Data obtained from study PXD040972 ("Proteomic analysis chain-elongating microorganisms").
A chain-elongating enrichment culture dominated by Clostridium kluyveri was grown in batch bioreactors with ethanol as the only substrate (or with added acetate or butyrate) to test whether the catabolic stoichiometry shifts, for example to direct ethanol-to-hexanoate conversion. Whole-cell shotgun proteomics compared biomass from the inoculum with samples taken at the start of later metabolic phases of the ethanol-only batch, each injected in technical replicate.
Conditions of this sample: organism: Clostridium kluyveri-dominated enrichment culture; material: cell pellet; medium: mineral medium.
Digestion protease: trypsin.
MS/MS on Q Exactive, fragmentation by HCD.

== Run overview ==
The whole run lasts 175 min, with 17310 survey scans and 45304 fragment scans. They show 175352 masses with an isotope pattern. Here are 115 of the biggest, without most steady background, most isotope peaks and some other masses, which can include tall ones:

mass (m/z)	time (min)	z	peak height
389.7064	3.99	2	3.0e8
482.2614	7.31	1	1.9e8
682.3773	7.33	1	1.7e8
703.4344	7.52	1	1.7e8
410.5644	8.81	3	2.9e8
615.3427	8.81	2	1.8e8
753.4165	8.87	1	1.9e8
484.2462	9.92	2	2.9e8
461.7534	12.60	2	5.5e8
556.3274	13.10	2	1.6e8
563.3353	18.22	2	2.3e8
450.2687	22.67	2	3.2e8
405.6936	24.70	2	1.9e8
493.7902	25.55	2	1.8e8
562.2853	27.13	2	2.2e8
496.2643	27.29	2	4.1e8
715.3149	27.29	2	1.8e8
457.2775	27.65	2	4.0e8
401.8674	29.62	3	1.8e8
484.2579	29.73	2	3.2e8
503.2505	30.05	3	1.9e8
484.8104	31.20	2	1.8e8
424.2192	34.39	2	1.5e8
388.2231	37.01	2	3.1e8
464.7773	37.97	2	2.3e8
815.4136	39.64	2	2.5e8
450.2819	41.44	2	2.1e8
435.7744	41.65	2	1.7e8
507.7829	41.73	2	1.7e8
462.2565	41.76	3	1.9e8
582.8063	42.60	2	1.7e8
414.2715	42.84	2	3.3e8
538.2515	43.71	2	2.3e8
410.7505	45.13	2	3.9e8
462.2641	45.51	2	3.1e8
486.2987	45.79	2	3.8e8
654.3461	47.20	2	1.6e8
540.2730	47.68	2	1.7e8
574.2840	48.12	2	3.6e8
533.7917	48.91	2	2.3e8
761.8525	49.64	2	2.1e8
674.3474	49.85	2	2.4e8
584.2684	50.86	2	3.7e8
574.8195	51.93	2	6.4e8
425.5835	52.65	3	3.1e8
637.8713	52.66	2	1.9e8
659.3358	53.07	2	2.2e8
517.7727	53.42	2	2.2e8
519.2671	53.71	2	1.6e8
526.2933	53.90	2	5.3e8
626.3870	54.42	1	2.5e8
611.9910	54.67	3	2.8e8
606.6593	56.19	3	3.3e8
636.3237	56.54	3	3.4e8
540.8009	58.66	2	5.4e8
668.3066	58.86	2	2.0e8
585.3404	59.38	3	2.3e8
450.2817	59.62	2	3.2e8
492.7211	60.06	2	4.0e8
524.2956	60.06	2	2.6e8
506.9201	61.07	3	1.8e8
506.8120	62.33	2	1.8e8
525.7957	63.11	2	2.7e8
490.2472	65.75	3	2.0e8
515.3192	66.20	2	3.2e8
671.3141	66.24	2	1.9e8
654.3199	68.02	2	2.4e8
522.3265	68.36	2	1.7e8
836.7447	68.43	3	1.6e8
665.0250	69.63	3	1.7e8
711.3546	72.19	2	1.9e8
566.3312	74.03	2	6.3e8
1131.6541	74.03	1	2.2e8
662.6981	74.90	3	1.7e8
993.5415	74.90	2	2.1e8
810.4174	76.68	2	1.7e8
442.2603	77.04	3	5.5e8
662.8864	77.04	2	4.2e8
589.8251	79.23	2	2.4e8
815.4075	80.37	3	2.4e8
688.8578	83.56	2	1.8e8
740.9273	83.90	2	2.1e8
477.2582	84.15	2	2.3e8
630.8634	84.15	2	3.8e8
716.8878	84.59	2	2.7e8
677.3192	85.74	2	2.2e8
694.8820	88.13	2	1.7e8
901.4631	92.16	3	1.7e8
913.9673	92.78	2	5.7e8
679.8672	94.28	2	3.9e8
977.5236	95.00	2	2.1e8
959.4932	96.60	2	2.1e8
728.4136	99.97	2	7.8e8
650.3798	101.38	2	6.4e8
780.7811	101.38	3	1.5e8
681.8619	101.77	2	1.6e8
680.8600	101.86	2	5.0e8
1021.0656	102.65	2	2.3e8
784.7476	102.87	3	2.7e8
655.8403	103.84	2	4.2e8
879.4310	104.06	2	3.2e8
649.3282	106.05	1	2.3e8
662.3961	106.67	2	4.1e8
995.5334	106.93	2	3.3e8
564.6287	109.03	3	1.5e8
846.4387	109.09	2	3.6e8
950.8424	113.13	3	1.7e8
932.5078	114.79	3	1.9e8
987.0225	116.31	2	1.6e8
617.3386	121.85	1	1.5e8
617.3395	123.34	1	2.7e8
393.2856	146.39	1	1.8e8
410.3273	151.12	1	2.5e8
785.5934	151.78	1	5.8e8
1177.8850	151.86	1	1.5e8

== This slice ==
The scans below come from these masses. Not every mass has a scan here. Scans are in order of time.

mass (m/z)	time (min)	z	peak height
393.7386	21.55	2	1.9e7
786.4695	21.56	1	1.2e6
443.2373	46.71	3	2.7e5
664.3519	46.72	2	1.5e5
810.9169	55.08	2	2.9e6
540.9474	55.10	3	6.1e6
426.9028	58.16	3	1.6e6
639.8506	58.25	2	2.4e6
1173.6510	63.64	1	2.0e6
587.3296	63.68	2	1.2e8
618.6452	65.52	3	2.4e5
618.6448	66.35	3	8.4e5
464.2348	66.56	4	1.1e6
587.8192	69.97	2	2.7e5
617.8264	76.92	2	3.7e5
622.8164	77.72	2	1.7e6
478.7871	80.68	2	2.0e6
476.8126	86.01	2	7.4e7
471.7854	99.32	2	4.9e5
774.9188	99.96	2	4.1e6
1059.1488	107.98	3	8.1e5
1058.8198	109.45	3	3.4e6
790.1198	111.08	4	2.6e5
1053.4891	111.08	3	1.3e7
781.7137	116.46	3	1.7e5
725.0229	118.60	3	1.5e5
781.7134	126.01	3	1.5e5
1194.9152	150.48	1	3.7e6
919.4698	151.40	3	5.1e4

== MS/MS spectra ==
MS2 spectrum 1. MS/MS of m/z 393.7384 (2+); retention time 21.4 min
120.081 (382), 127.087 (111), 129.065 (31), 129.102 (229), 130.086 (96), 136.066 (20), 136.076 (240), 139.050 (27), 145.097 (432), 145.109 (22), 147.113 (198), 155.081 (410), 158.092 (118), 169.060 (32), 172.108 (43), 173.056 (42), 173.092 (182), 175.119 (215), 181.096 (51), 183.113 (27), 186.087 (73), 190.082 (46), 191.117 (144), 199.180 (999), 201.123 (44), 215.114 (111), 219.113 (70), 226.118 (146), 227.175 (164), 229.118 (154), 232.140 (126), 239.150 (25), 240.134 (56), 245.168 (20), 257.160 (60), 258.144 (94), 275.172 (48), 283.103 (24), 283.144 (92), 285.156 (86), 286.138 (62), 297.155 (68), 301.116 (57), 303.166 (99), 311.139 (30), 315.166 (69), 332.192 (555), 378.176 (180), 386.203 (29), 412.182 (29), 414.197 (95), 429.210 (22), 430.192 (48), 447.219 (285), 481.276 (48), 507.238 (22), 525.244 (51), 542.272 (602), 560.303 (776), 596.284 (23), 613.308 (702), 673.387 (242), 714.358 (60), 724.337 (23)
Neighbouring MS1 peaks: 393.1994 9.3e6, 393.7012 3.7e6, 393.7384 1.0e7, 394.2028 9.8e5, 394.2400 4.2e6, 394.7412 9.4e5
Rank 1: IILDGQK
ID confidence: high
Peak identities: 129.102 y1-H2O; 130.086 y1-NH3; 147.113 y1; 199.180 a2; 227.175 b2; 257.160 y2-H2O; 258.144 y2-NH3; 275.172 y2; 286.138 internal LDG; 301.116 internal DGQ; 315.166 y3-NH3; 332.192 y3; 414.197 internal LDGQ; 429.210 y4-H2O; 430.192 y4-NH3; 447.219 y4; 560.303 y5; 673.387 y6

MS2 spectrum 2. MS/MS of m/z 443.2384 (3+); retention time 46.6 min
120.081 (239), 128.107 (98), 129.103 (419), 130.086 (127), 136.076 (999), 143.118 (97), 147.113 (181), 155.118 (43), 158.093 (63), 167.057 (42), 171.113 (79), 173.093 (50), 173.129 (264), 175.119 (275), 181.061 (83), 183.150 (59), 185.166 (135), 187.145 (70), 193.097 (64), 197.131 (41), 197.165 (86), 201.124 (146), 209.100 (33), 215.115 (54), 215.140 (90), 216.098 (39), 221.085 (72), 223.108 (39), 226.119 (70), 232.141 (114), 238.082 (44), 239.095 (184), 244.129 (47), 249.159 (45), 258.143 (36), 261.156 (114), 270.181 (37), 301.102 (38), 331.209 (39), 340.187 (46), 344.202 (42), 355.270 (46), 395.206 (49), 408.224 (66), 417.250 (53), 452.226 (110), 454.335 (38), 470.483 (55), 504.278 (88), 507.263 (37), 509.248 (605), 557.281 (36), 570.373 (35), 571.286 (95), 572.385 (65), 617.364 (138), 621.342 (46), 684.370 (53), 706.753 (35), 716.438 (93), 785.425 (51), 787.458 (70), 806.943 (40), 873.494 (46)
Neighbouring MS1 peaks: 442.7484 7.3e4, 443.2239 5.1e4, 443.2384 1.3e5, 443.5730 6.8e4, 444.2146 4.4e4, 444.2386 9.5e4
Rank 1: KIIVDSYGGYGR
ID confidence: high
Peak identities: 136.076 imm. Y; 158.093 y1-NH3; 175.119 y1; 215.115 y2-NH3; 232.141 y2; 355.270 b3; 395.206 y3; 452.226 y4; 454.335 b4; 509.248 y5

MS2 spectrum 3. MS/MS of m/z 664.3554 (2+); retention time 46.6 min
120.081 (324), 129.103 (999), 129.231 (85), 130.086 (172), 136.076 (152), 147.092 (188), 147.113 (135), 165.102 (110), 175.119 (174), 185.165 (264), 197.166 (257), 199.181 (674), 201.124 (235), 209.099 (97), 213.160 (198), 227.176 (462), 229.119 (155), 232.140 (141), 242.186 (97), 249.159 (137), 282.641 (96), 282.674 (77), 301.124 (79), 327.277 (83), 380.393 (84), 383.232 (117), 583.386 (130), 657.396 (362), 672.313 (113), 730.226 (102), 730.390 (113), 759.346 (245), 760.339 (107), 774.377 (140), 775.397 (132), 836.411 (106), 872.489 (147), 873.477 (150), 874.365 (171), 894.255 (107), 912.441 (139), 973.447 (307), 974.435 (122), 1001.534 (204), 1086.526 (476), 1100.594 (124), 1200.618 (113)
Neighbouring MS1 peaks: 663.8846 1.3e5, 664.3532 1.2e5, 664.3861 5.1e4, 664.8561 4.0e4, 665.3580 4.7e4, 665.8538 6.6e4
Rank 1: KIIVDSYGGYGR
ID confidence: high
Peak identities: 136.076 imm. Y; 175.119 y1; 232.140 y2; 242.186 b2; 327.277 a3; 672.313 y6; 759.346 y7; 874.365 y8; 973.447 y9; 1086.526 y10

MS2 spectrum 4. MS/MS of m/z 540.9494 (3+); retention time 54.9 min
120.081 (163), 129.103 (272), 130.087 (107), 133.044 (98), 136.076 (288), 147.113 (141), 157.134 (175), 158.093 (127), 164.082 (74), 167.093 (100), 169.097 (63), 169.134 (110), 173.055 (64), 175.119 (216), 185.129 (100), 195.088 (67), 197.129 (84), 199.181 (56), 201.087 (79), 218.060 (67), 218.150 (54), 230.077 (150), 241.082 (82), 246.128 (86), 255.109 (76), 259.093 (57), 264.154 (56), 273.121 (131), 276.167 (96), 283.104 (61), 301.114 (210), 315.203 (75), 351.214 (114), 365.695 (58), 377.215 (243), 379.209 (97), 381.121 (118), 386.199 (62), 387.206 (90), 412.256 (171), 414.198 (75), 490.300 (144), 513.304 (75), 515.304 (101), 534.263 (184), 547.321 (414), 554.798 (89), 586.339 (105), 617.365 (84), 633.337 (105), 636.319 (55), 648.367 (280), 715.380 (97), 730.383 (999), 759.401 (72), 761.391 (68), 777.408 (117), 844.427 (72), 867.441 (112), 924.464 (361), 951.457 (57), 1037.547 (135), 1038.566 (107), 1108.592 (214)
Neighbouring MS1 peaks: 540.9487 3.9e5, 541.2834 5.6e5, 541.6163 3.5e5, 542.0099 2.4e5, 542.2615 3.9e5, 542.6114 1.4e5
Rank 1: KC[Carbamidomethyl]LIAEEETGLTTR
ID confidence: high
Peak identities: 133.044 imm. C(cam); 158.093 y1-NH3; 175.119 y1; 276.167 y2; 377.215 y3; 387.206 internal C[Carbamidomethyl]LI; 414.198 b7-NH3++; 490.300 y4; 515.304 b4; 547.321 y5; 586.339 b5; 648.367 y6; 715.380 b6; 759.401 y7-H2O; 777.408 y7; 844.427 b7

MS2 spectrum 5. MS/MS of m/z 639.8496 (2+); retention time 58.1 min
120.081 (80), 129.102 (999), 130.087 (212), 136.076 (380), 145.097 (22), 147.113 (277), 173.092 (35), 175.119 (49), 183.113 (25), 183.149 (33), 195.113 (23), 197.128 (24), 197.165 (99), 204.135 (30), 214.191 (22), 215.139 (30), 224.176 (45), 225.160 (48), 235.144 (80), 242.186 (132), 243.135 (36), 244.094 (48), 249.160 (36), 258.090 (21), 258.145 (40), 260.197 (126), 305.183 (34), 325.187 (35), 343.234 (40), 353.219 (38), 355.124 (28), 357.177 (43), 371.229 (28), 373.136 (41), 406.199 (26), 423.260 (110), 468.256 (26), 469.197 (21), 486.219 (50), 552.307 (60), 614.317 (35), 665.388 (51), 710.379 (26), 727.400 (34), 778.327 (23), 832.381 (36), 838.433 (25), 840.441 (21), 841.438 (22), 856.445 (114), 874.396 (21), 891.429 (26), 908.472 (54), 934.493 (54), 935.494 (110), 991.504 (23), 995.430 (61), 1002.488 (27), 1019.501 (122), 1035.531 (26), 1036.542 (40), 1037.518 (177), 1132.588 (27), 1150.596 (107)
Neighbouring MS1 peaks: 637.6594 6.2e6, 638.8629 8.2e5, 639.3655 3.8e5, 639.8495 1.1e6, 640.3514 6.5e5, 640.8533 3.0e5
Rank 1: KLENELEYLK
ID confidence: high
Peak identities: 129.102 y1-H2O; 130.087 y1-NH3; 136.076 imm. Y; 147.113 y1; 214.191 a2; 215.139 internal LE-CO; 224.176 b2-H2O; 225.160 b2-NH3; 242.186 b2; 243.135 internal LE; 244.094 internal EN; 260.197 y2; 343.234 a3; 353.219 b3-H2O; 355.124 internal ENE-H2O; 357.177 internal LEN; 371.229 b3; 373.136 internal ENE; 406.199 internal LEY; 423.260 y3; 486.219 internal LENE; 552.307 y4; 614.317 b5; 665.388 y5; 710.379 b6-NH3; 727.400 b6; 838.433 b7-H2O; 856.445 b7; 908.472 y7; 991.504 a8; 1019.501 b8; 1037.518 y8; 1132.588 b9; 1150.596 y9

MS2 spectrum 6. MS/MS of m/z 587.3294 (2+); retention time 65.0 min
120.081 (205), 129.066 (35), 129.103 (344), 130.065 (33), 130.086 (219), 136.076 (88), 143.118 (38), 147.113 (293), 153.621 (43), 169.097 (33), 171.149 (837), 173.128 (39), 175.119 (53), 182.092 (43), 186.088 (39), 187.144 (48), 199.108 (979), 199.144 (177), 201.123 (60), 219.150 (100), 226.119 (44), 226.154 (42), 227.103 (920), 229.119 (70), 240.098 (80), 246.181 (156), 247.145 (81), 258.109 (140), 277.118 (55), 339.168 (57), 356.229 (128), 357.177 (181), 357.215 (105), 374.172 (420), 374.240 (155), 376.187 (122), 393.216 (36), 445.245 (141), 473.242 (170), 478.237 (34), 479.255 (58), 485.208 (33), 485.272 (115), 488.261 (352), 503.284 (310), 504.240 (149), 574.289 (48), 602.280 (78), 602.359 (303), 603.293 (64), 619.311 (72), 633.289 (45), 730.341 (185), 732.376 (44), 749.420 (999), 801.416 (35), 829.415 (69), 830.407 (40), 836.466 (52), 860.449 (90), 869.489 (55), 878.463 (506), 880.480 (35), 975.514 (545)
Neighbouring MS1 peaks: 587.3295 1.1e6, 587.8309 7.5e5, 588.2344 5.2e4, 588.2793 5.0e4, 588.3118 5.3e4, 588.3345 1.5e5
Rank 1: VVPEFVEQVK
ID confidence: high
Peak identities: 120.081 imm. F; 129.103 y1-H2O; 130.086 y1-NH3; 147.113 y1; 171.149 a2; 199.108 internal PE-CO; 199.144 b2; 201.123 internal VE-CO; 219.150 internal FV-CO; 227.103 internal PE; 229.119 internal VE; 240.098 internal EQ-H2O; 246.181 y2; 247.145 internal FV; 258.109 internal EQ; 277.118 internal EF; 339.168 internal VEQ-H2O; 356.229 y3-H2O; 357.177 internal VEQ; 357.215 y3-NH3; 374.172 internal PEF; 374.240 y3; 376.187 internal EFV; 473.242 internal VPEF; 479.255 y8-H2O++; 485.272 y4-H2O; 488.261 y8++; 503.284 y4; 602.280 internal PEFVE; 730.341 internal PEFVEQ; 749.420 y6; 860.449 y7-H2O; 878.463 y7; 975.514 y8

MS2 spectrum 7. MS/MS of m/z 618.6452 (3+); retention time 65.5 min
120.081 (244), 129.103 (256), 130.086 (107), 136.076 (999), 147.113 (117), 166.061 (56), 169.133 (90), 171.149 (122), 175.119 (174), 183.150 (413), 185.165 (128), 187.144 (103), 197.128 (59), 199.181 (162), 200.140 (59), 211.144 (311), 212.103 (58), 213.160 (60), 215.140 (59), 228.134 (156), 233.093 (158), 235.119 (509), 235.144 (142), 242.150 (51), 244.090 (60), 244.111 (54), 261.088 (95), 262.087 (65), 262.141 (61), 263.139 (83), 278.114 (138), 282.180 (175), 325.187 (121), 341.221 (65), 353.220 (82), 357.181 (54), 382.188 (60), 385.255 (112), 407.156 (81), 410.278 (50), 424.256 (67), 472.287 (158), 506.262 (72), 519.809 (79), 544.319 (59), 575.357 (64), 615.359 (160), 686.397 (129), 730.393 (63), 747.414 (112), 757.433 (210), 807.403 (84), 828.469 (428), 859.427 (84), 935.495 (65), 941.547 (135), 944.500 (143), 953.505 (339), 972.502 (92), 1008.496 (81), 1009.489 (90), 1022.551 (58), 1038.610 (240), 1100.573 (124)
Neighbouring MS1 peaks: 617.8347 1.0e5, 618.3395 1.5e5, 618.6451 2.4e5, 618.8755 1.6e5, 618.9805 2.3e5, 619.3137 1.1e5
Rank 1: YNEIPHFPVSTVEGHK
ID confidence: fairly high
Peak identities: 120.081 imm. F; 129.103 y1-H2O; 130.086 y1-NH3; 136.076 imm. Y; 147.113 y1; 261.088 b2-NH3; 278.114 b2; 382.188 internal PHF; 407.156 b3; 935.495 y9-H2O; 953.505 y9; 1100.573 y10

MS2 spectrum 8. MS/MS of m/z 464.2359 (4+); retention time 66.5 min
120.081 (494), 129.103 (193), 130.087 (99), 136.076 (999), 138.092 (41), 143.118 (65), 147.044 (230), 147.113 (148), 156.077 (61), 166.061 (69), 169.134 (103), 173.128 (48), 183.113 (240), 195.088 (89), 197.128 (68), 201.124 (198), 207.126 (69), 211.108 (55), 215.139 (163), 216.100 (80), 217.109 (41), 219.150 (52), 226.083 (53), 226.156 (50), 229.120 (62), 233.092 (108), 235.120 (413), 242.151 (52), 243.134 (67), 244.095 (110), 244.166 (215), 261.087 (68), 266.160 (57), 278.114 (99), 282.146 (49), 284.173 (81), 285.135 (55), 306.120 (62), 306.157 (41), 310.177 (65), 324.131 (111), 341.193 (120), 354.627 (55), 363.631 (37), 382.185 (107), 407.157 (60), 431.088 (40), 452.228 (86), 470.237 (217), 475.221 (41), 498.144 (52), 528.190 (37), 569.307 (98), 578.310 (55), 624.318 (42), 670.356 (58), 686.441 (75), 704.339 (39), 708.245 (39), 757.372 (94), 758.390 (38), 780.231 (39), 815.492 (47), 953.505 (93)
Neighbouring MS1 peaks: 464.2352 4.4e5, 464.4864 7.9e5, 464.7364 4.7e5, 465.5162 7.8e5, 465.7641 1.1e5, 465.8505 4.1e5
The same neutral mass as scan 7, in a different charge state. Shared peaks include that scan's b2, b3, y1 and y9.
Rank 1: YNEIPHFPVSTVEGHK
ID confidence: high
Peak identities: 120.081 imm. F; 129.103 y1-H2O; 130.087 y1-NH3; 136.076 imm. Y; 147.113 y1; 169.134 internal PV-CO; 173.128 internal TV-CO; 183.113 internal TV-H2O; 195.088 internal GH; 197.128 internal PV; 201.124 internal TV; 207.126 internal PH-CO; 211.108 internal VE-H2O; 215.139 internal EI-CO; 216.100 internal NE-CO; 226.083 internal NE-H2O; 229.120 internal VE; 235.120 internal PH; 243.134 internal EI; 244.095 internal NE; 261.087 b2-NH3; 266.160 y2-H2O; 278.114 b2; 284.173 y2; 285.135 internal HF; 306.120 internal EGH-H2O; 324.131 internal EGH; 341.193 y3; 382.185 internal PHF; 407.157 b3; 452.228 y4-H2O; 470.237 y4; 569.307 y5; 578.310 internal PHFPV; 670.356 y6; 953.505 y9

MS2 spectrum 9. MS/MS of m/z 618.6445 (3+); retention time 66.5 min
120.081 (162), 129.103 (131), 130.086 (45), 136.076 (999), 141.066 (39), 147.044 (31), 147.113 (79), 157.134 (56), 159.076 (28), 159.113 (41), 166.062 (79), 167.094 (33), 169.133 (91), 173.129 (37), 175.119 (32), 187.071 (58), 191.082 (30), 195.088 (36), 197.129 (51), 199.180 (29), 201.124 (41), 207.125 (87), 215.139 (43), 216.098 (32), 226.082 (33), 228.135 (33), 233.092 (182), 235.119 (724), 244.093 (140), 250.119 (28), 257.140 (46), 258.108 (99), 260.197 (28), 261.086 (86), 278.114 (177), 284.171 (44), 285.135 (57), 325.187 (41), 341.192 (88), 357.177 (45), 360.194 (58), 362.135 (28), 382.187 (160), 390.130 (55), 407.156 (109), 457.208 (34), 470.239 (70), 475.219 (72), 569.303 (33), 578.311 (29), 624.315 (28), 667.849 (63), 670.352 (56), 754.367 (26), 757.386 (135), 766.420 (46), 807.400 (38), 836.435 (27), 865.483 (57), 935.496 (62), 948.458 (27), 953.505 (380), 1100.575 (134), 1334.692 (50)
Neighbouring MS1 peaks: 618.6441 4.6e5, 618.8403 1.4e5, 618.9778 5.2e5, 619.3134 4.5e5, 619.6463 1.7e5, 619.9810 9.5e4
Same precursor as scan 7. Shared peaks include scan 7's b2, b3, y1, y9 and y10.
Rank 1: YNEIPHFPVSTVEGHK
ID confidence: high
Peak identities: 120.081 imm. F; 129.103 y1-H2O; 130.086 y1-NH3; 136.076 imm. Y; 147.113 y1; 159.076 internal EG-CO; 167.094 internal GH-CO; 169.133 internal PV-CO; 173.129 internal TV-CO; 187.071 internal EG; 195.088 internal GH; 197.129 internal PV; 201.124 internal TV; 207.125 internal PH-CO; 216.098 internal NE-CO; 226.082 internal NE-H2O; 235.119 internal PH; 244.093 internal NE; 250.119 a2; 257.140 internal HF-CO; 261.086 b2-NH3; 278.114 b2; 284.171 y2; 285.135 internal HF; 341.192 y3; 357.177 internal NEI; 382.187 internal PHF; 390.130 b3-NH3; 407.156 b3; 470.239 y4; 569.303 y5; 578.311 internal PHFPV; 667.849 y12++; 670.352 y6; 757.386 y7; 935.496 y9-H2O; 953.505 y9; 1100.575 y10; 1334.692 y12

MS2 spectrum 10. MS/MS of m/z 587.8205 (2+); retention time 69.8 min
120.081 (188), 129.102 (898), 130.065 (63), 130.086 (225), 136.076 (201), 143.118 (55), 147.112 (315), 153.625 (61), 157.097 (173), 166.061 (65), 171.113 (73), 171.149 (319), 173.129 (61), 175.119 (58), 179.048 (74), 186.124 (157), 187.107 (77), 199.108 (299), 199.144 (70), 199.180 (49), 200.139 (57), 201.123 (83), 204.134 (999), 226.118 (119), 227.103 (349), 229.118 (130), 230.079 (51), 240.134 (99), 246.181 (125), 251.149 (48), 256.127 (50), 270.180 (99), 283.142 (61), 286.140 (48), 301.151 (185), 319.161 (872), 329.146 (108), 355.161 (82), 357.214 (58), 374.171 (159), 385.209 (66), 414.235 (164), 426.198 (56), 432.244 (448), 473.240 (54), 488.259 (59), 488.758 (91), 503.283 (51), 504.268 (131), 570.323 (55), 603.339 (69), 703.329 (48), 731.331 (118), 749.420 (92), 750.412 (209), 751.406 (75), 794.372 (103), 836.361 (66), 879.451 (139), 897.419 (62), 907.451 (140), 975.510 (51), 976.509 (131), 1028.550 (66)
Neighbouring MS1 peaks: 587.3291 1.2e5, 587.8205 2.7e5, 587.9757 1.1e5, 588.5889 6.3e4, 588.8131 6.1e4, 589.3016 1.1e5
Compared with scan 6, the neutral mass is about 0.98 Da heavier. The peaks in common include that scan's b2, y1 and y2. Moved by the same mass, divided by the ion's charge: scan 6's y4 to 504.268, y6 to 750.412, y7 to 879.451, y8 to 976.509, y8++ to 488.758.
Rank 1: VVPEFVEQ[Deamidated]VK
ID confidence: fairly high
Peak identities: 120.081 imm. F; 129.102 y1-H2O; 130.086 y1-NH3; 147.112 y1; 171.149 a2; 199.144 b2; 246.181 y2; 357.214 y3-H2O; 374.171 internal PEF; 473.240 internal VPEF; 488.758 y8++; 504.268 y4; 603.339 y5; 731.331 internal PEFVEQ[Deamidated]; 750.412 y6; 879.451 y7; 976.509 y8; 1028.550 b9

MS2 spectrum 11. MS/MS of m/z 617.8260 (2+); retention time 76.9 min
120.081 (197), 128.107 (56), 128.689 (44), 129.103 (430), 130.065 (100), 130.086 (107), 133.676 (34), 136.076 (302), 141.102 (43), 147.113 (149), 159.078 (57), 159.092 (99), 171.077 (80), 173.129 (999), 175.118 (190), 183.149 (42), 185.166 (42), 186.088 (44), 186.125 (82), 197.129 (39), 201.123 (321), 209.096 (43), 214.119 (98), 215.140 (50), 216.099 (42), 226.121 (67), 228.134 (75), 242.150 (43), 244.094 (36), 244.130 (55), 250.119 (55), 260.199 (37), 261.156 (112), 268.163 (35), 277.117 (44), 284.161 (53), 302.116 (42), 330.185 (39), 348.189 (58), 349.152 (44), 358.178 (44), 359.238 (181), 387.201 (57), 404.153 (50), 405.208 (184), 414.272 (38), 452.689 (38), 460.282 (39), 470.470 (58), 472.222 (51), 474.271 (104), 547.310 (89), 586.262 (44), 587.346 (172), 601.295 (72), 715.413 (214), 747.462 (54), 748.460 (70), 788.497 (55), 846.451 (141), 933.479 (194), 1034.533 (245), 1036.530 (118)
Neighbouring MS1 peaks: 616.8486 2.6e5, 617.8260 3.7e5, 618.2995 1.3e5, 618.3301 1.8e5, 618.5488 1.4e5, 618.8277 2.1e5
Rank 1: SLTSMQLDALR
ID confidence: high
Peak identities: 173.129 a2; 175.118 y1; 197.129 internal LT-H2O; 201.123 b2; 215.140 internal LT; 242.150 internal QL; 284.161 b3-H2O; 359.238 y3; 474.271 y4; 587.346 y5; 715.413 y6; 846.451 y7; 933.479 y8; 1034.533 y9

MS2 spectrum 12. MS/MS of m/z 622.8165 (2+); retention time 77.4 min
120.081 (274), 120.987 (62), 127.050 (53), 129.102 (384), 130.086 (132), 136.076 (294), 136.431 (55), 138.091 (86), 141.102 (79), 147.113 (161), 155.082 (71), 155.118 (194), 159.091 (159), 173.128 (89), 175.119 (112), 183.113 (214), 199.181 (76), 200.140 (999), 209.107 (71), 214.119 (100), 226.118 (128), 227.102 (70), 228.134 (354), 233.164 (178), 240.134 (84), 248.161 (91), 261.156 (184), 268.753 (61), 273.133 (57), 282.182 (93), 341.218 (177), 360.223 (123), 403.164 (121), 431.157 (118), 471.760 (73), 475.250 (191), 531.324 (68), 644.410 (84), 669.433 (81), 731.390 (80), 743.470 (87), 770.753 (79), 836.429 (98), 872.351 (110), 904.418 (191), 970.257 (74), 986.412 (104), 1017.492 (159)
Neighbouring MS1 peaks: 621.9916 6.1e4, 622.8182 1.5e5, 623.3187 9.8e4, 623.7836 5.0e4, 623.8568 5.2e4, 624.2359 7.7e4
Rank 1: NLINWEDVNK
ID confidence: high
Peak identities: 129.102 y1-H2O; 130.086 y1-NH3; 147.113 y1; 159.091 imm. W; 200.140 a2; 214.119 internal VN; 228.134 b2; 261.156 y2; 341.218 b3; 360.223 y3; 431.157 internal WED; 475.250 y4; 904.418 y7; 1017.492 y8

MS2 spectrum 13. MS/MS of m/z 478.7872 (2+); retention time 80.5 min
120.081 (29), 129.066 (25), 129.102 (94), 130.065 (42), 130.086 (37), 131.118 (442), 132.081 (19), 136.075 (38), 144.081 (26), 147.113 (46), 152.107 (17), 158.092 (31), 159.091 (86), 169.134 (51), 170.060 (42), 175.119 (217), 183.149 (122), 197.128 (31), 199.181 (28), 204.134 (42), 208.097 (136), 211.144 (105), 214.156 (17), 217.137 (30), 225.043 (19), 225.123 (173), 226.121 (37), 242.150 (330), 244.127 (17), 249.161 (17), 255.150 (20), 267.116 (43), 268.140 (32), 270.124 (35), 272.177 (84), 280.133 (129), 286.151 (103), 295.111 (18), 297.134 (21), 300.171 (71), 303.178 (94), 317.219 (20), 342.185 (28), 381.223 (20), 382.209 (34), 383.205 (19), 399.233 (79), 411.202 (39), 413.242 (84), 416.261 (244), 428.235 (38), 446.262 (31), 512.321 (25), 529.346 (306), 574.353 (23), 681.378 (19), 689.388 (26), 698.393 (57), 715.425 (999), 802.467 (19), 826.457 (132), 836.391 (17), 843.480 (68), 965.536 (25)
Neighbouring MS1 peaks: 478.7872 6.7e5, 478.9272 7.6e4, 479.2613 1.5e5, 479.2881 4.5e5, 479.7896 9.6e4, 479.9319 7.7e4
Rank 1: LQWLLQR
ID confidence: high
Peak identities: 158.092 y1-NH3; 159.091 imm. W; 175.119 y1; 214.156 a2; 225.123 b2-NH3; 242.150 b2; 272.177 internal WL-CO; 286.151 y2-NH3; 300.171 internal WL; 303.178 y2; 399.233 y3-NH3; 411.202 b3-NH3; 416.261 y3; 512.321 y4-NH3; 529.346 y4; 698.393 y5-NH3; 715.425 y5; 826.457 y6-NH3; 843.480 y6

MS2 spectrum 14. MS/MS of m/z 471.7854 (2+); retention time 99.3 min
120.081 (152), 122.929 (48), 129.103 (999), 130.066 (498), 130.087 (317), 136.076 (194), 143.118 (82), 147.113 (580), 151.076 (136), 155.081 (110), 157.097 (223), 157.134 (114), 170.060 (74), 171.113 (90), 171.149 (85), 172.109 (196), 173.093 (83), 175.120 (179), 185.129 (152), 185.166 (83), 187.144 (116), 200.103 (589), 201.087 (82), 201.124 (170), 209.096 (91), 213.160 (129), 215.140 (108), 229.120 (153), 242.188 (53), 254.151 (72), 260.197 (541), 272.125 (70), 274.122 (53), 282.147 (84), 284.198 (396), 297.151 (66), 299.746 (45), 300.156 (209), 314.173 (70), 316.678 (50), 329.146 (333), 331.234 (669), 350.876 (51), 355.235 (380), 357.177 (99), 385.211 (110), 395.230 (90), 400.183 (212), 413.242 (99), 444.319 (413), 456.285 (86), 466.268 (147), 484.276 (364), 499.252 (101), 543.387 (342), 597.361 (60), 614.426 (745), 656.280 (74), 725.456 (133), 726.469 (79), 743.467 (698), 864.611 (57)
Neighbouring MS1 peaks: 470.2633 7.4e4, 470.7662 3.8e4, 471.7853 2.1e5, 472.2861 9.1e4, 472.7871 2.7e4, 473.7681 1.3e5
Rank 1: QAEGIAILK
ID confidence: medium
Peak identities: 129.103 y1-H2O; 130.087 y1-NH3; 147.113 y1; 172.109 a2; 200.103 b2; 242.188 y2-H2O; 260.197 y2; 282.147 internal EGI-H2O; 300.156 internal EGI; 329.146 b3; 355.235 internal GIAI; 444.319 y4; 499.252 b5; 614.426 y6; 725.456 y7-H2O; 743.467 y7

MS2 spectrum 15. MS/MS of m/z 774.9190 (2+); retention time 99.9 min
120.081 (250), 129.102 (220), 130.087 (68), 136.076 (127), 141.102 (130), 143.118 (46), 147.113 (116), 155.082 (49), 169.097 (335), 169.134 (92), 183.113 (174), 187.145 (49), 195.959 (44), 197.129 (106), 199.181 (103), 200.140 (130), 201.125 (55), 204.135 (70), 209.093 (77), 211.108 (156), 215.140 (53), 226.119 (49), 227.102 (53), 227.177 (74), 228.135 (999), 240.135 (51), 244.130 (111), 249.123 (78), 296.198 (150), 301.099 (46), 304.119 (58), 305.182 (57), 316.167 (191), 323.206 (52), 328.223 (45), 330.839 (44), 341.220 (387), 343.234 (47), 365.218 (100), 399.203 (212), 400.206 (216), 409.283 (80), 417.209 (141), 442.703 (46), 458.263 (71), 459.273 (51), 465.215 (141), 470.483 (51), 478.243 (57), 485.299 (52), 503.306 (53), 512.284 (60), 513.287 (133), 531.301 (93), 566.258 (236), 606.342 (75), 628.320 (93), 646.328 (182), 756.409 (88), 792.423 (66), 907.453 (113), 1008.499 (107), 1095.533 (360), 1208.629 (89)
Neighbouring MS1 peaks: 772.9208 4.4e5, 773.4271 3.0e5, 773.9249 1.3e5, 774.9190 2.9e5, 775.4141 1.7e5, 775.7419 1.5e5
Rank 1: LNLLSTDLITC[Carbamidomethyl]TGK
ID confidence: high
Peak identities: 129.102 y1-H2O; 130.087 y1-NH3; 147.113 y1; 200.140 a2; 204.135 y2; 211.108 b2-NH3; 228.135 b2; 305.182 y3; 323.206 b3-H2O; 328.223 internal LIT; 341.220 b3; 465.215 y4; 566.258 y5; 792.423 y7; 907.453 y8; 1008.499 y9; 1095.533 y10; 1208.629 y11

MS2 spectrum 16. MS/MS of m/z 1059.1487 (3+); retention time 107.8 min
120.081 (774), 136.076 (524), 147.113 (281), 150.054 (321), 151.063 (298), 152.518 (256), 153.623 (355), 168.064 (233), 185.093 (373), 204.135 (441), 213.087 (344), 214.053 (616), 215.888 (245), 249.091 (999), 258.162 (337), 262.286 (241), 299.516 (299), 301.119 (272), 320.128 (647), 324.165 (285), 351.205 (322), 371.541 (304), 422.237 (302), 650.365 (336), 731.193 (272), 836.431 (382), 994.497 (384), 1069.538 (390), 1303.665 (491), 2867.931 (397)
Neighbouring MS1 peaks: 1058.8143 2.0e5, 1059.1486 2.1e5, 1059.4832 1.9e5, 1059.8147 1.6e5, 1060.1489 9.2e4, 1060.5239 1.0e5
Rank 1: TM[Oxidation]APDSAGSQFFIMAN[Deamidated]NAPHLDGQYAAFGK with an M+1 precursor
ID confidence: low
Also possible: TM[Oxidation]APDSAGSQFFIMANN[Deamidated]APHLDGQYAAFGK with an M+1 precursor [very low]; TM[Oxidation]APDSAGSQFFIMANNAPHLDGQYAAFGK with an M+2 precursor [very low]; TM[Oxidation]APDSAGSQ[Deamidated]FFIMANNAPHLDGQYAAFGK with an M+1 precursor [very low]
The 1 Da shift has two readings: isotope or deamidation.
Peak identities for the leading candidate: 120.081 imm. F; 136.076 imm. Y; 147.113 y1; 185.093 b2-CH4SO; 204.135 y2; 213.087 internal PD; 249.091 b2; 320.128 b3; 351.205 y3; 422.237 y4; 1069.538 y10; 1303.665 y12

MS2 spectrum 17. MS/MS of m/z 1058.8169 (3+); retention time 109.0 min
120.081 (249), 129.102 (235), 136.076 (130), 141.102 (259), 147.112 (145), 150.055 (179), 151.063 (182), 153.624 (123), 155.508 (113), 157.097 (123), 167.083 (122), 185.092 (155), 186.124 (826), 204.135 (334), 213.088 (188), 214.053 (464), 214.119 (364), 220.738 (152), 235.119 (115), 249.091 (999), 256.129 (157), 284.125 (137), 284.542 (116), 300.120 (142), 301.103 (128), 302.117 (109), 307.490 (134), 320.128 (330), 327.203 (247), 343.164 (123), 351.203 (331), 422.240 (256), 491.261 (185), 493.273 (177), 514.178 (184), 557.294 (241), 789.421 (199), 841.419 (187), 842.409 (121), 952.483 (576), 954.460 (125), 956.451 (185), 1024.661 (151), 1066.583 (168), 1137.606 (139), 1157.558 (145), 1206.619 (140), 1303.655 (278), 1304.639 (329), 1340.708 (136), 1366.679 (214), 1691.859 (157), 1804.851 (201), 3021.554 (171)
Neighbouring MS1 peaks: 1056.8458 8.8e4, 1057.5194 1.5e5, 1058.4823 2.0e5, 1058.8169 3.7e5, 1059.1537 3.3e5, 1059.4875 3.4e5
Rank 1: TM[Oxidation]APDSAGSQFFIMANNAPHLDGQYAAFGK with an M+1 precursor
ID confidence: medium
Also possible: TM[Oxidation]APDSAGSQ[Deamidated]FFIMANNAPHLDGQYAAFGK [very low]
The 1 Da shift has two readings: isotope or deamidation.
Peak identities for the leading candidate: 120.081 imm. F; 129.102 y1-H2O; 136.076 imm. Y; 147.112 y1; 185.092 b2-CH4SO; 186.124 y2-H2O; 204.135 y2; 249.091 b2; 256.129 b3-CH4SO; 284.125 internal APD; 300.120 internal PDS; 302.117 b3-H2O; 320.128 b3; 351.203 y3; 422.240 y4; 493.273 y5; 841.419 y8; 956.451 y9; 1303.655 y12; 1804.851 y17

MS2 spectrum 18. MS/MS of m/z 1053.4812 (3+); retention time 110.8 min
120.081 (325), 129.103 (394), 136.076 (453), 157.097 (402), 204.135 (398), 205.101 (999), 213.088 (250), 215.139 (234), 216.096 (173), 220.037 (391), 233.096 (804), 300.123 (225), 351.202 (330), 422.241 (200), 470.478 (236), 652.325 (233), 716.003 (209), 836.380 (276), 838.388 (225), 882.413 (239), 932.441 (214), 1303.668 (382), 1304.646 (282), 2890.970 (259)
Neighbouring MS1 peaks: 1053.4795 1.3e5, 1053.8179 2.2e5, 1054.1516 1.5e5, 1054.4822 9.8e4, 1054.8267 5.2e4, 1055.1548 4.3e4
Rank 1: TMAPDSAGSQFFIMAN[Deamidated]NAPHLDGQYAAFGK
ID confidence: very low
Also possible: TMAPDSAGSQFFIMANN[Deamidated]APHLDGQYAAFGK [very low]; TMAPDSAGSQ[Deamidated]FFIMANNAPHLDGQYAAFGK [very low]
Peak identities for the leading candidate: 120.081 imm. F; 129.103 y1-H2O; 136.076 imm. Y; 204.135 y2; 205.101 a2; 213.088 internal PD; 233.096 b2; 351.202 y3; 422.241 y4; 652.325 y12++

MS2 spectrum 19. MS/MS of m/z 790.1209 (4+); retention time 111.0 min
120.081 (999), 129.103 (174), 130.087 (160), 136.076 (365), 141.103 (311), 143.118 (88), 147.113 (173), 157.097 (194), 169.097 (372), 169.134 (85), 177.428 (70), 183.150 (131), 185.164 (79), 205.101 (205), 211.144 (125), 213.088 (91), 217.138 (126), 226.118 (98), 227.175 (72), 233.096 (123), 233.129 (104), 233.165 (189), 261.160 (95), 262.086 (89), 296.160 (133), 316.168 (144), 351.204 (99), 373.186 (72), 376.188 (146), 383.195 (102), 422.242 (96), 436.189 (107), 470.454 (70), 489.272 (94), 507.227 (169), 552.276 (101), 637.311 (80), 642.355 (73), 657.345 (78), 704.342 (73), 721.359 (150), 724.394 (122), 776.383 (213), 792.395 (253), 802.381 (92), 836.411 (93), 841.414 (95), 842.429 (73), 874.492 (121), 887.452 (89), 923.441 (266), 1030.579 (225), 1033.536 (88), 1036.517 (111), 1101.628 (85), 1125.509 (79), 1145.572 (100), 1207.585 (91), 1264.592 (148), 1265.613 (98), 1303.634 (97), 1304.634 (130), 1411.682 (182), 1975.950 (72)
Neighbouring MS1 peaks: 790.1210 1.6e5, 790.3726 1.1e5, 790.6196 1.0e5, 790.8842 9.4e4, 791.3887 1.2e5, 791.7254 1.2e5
Rank 1: TMAPDSAGSQFFIMANNAPHLDGQYAAFGK
ID confidence: low
Peak identities: 120.081 imm. F; 129.103 y1-H2O; 130.087 y1-NH3; 136.076 imm. Y; 147.113 y1; 205.101 a2; 233.096 b2; 316.168 internal IMA; 351.204 y3; 422.242 y4; 841.414 y8; 1303.634 y12; 1304.634 y12 M+1

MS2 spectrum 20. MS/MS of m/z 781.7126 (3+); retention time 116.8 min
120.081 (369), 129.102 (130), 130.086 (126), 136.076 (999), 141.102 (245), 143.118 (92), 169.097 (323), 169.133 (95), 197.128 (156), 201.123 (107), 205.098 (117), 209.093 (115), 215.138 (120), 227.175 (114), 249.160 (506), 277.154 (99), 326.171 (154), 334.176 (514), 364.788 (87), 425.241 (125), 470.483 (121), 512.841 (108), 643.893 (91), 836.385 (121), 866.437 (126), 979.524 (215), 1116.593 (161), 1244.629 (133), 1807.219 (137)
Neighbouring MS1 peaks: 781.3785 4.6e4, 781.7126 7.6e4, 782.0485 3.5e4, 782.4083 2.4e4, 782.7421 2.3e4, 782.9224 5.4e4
Rank 1: YLGNVYLC[Carbamidomethyl]DAGHLEVQYTAR with an M+1 precursor
ID confidence: fairly high
Peak identities: 136.076 imm. Y; 249.160 a2; 277.154 b2; 334.176 b3; 866.437 y7; 979.524 y8; 1116.593 y9; 1244.629 y11

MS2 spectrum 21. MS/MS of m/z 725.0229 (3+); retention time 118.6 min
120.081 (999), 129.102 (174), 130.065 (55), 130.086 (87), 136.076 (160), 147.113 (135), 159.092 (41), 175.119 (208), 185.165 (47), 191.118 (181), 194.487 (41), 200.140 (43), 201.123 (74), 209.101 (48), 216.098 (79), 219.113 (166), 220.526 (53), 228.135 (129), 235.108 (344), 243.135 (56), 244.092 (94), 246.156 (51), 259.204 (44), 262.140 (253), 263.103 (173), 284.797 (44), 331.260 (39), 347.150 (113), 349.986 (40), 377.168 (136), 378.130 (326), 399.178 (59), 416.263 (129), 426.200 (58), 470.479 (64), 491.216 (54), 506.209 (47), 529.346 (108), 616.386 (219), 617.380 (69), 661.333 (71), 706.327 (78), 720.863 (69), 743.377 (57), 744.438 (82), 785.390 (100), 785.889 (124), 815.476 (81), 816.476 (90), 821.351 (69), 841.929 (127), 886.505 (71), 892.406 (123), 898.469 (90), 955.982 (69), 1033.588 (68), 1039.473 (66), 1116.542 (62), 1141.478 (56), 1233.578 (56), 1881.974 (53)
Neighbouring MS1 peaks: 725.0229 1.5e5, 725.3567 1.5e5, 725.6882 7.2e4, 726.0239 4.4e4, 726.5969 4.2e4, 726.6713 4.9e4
Rank 1: unknown

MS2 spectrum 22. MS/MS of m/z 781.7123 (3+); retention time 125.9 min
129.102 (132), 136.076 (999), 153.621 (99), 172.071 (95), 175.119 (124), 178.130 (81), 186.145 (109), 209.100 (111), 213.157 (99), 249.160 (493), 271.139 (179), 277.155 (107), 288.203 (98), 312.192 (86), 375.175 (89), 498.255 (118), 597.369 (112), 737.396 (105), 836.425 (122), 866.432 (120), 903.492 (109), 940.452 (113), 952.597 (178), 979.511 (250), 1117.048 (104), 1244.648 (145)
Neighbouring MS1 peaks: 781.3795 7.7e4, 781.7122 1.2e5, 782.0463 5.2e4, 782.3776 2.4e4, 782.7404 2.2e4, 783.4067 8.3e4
Rank 1: YLGNVYLC[Carbamidomethyl]DAGHLEVQYTAR with an M+1 precursor
ID confidence: fairly high
Peak identities: 136.076 imm. Y; 172.071 internal GN; 175.119 y1; 249.160 a2; 271.139 internal GNV; 277.155 b2; 737.396 y6; 866.432 y7; 979.511 y8; 1244.648 y11

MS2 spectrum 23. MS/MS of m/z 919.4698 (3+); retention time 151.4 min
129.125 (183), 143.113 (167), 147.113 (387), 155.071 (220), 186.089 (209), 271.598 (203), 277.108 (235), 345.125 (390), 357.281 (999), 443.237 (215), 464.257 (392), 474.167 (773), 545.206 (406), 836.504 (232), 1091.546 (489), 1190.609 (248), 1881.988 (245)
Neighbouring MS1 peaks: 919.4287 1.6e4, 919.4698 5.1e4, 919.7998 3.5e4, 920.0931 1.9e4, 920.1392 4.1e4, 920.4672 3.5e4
Rank 1: none found

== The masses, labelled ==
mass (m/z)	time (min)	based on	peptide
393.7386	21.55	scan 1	IILDGQK
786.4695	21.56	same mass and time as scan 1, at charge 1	IILDGQK
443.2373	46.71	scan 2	KIIVDSYGGYGR
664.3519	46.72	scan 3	KIIVDSYGGYGR
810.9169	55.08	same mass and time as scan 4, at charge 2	KC[Carbamidomethyl]LIAEEETGLTTR
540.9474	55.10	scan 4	KC[Carbamidomethyl]LIAEEETGLTTR
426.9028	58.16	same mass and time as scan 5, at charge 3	KLENELEYLK
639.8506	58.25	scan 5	KLENELEYLK
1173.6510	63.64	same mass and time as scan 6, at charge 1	VVPEFVEQVK
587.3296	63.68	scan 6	VVPEFVEQVK
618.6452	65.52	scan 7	YNEIPHFPVSTVEGHK
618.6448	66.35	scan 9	YNEIPHFPVSTVEGHK
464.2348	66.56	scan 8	YNEIPHFPVSTVEGHK
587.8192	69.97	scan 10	VVPEFVEQ[Deamidated]VK
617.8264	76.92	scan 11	SLTSMQLDALR
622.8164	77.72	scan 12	NLINWEDVNK
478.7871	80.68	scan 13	LQWLLQR
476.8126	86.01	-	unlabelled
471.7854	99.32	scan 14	QAEGIAILK (uncertain)
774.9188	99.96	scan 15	LNLLSTDLITC[Carbamidomethyl]TGK
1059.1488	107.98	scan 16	TM[Oxidation]APDSAGSQFFIMAN[Deamidated]NAPHLDGQYAAFGK with an M+1 precursor (uncertain)
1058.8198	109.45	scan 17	TM[Oxidation]APDSAGSQFFIMANNAPHLDGQYAAFGK with an M+1 precursor (uncertain)
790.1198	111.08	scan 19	TMAPDSAGSQFFIMANNAPHLDGQYAAFGK (uncertain)
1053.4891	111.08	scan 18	TMAPDSAGSQFFIMAN[Deamidated]NAPHLDGQYAAFGK (only a guess)
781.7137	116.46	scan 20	YLGNVYLC[Carbamidomethyl]DAGHLEVQYTAR with an M+1 precursor
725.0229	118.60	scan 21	unlabelled
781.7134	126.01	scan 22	YLGNVYLC[Carbamidomethyl]DAGHLEVQYTAR with an M+1 precursor
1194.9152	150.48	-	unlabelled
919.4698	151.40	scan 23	unlabelled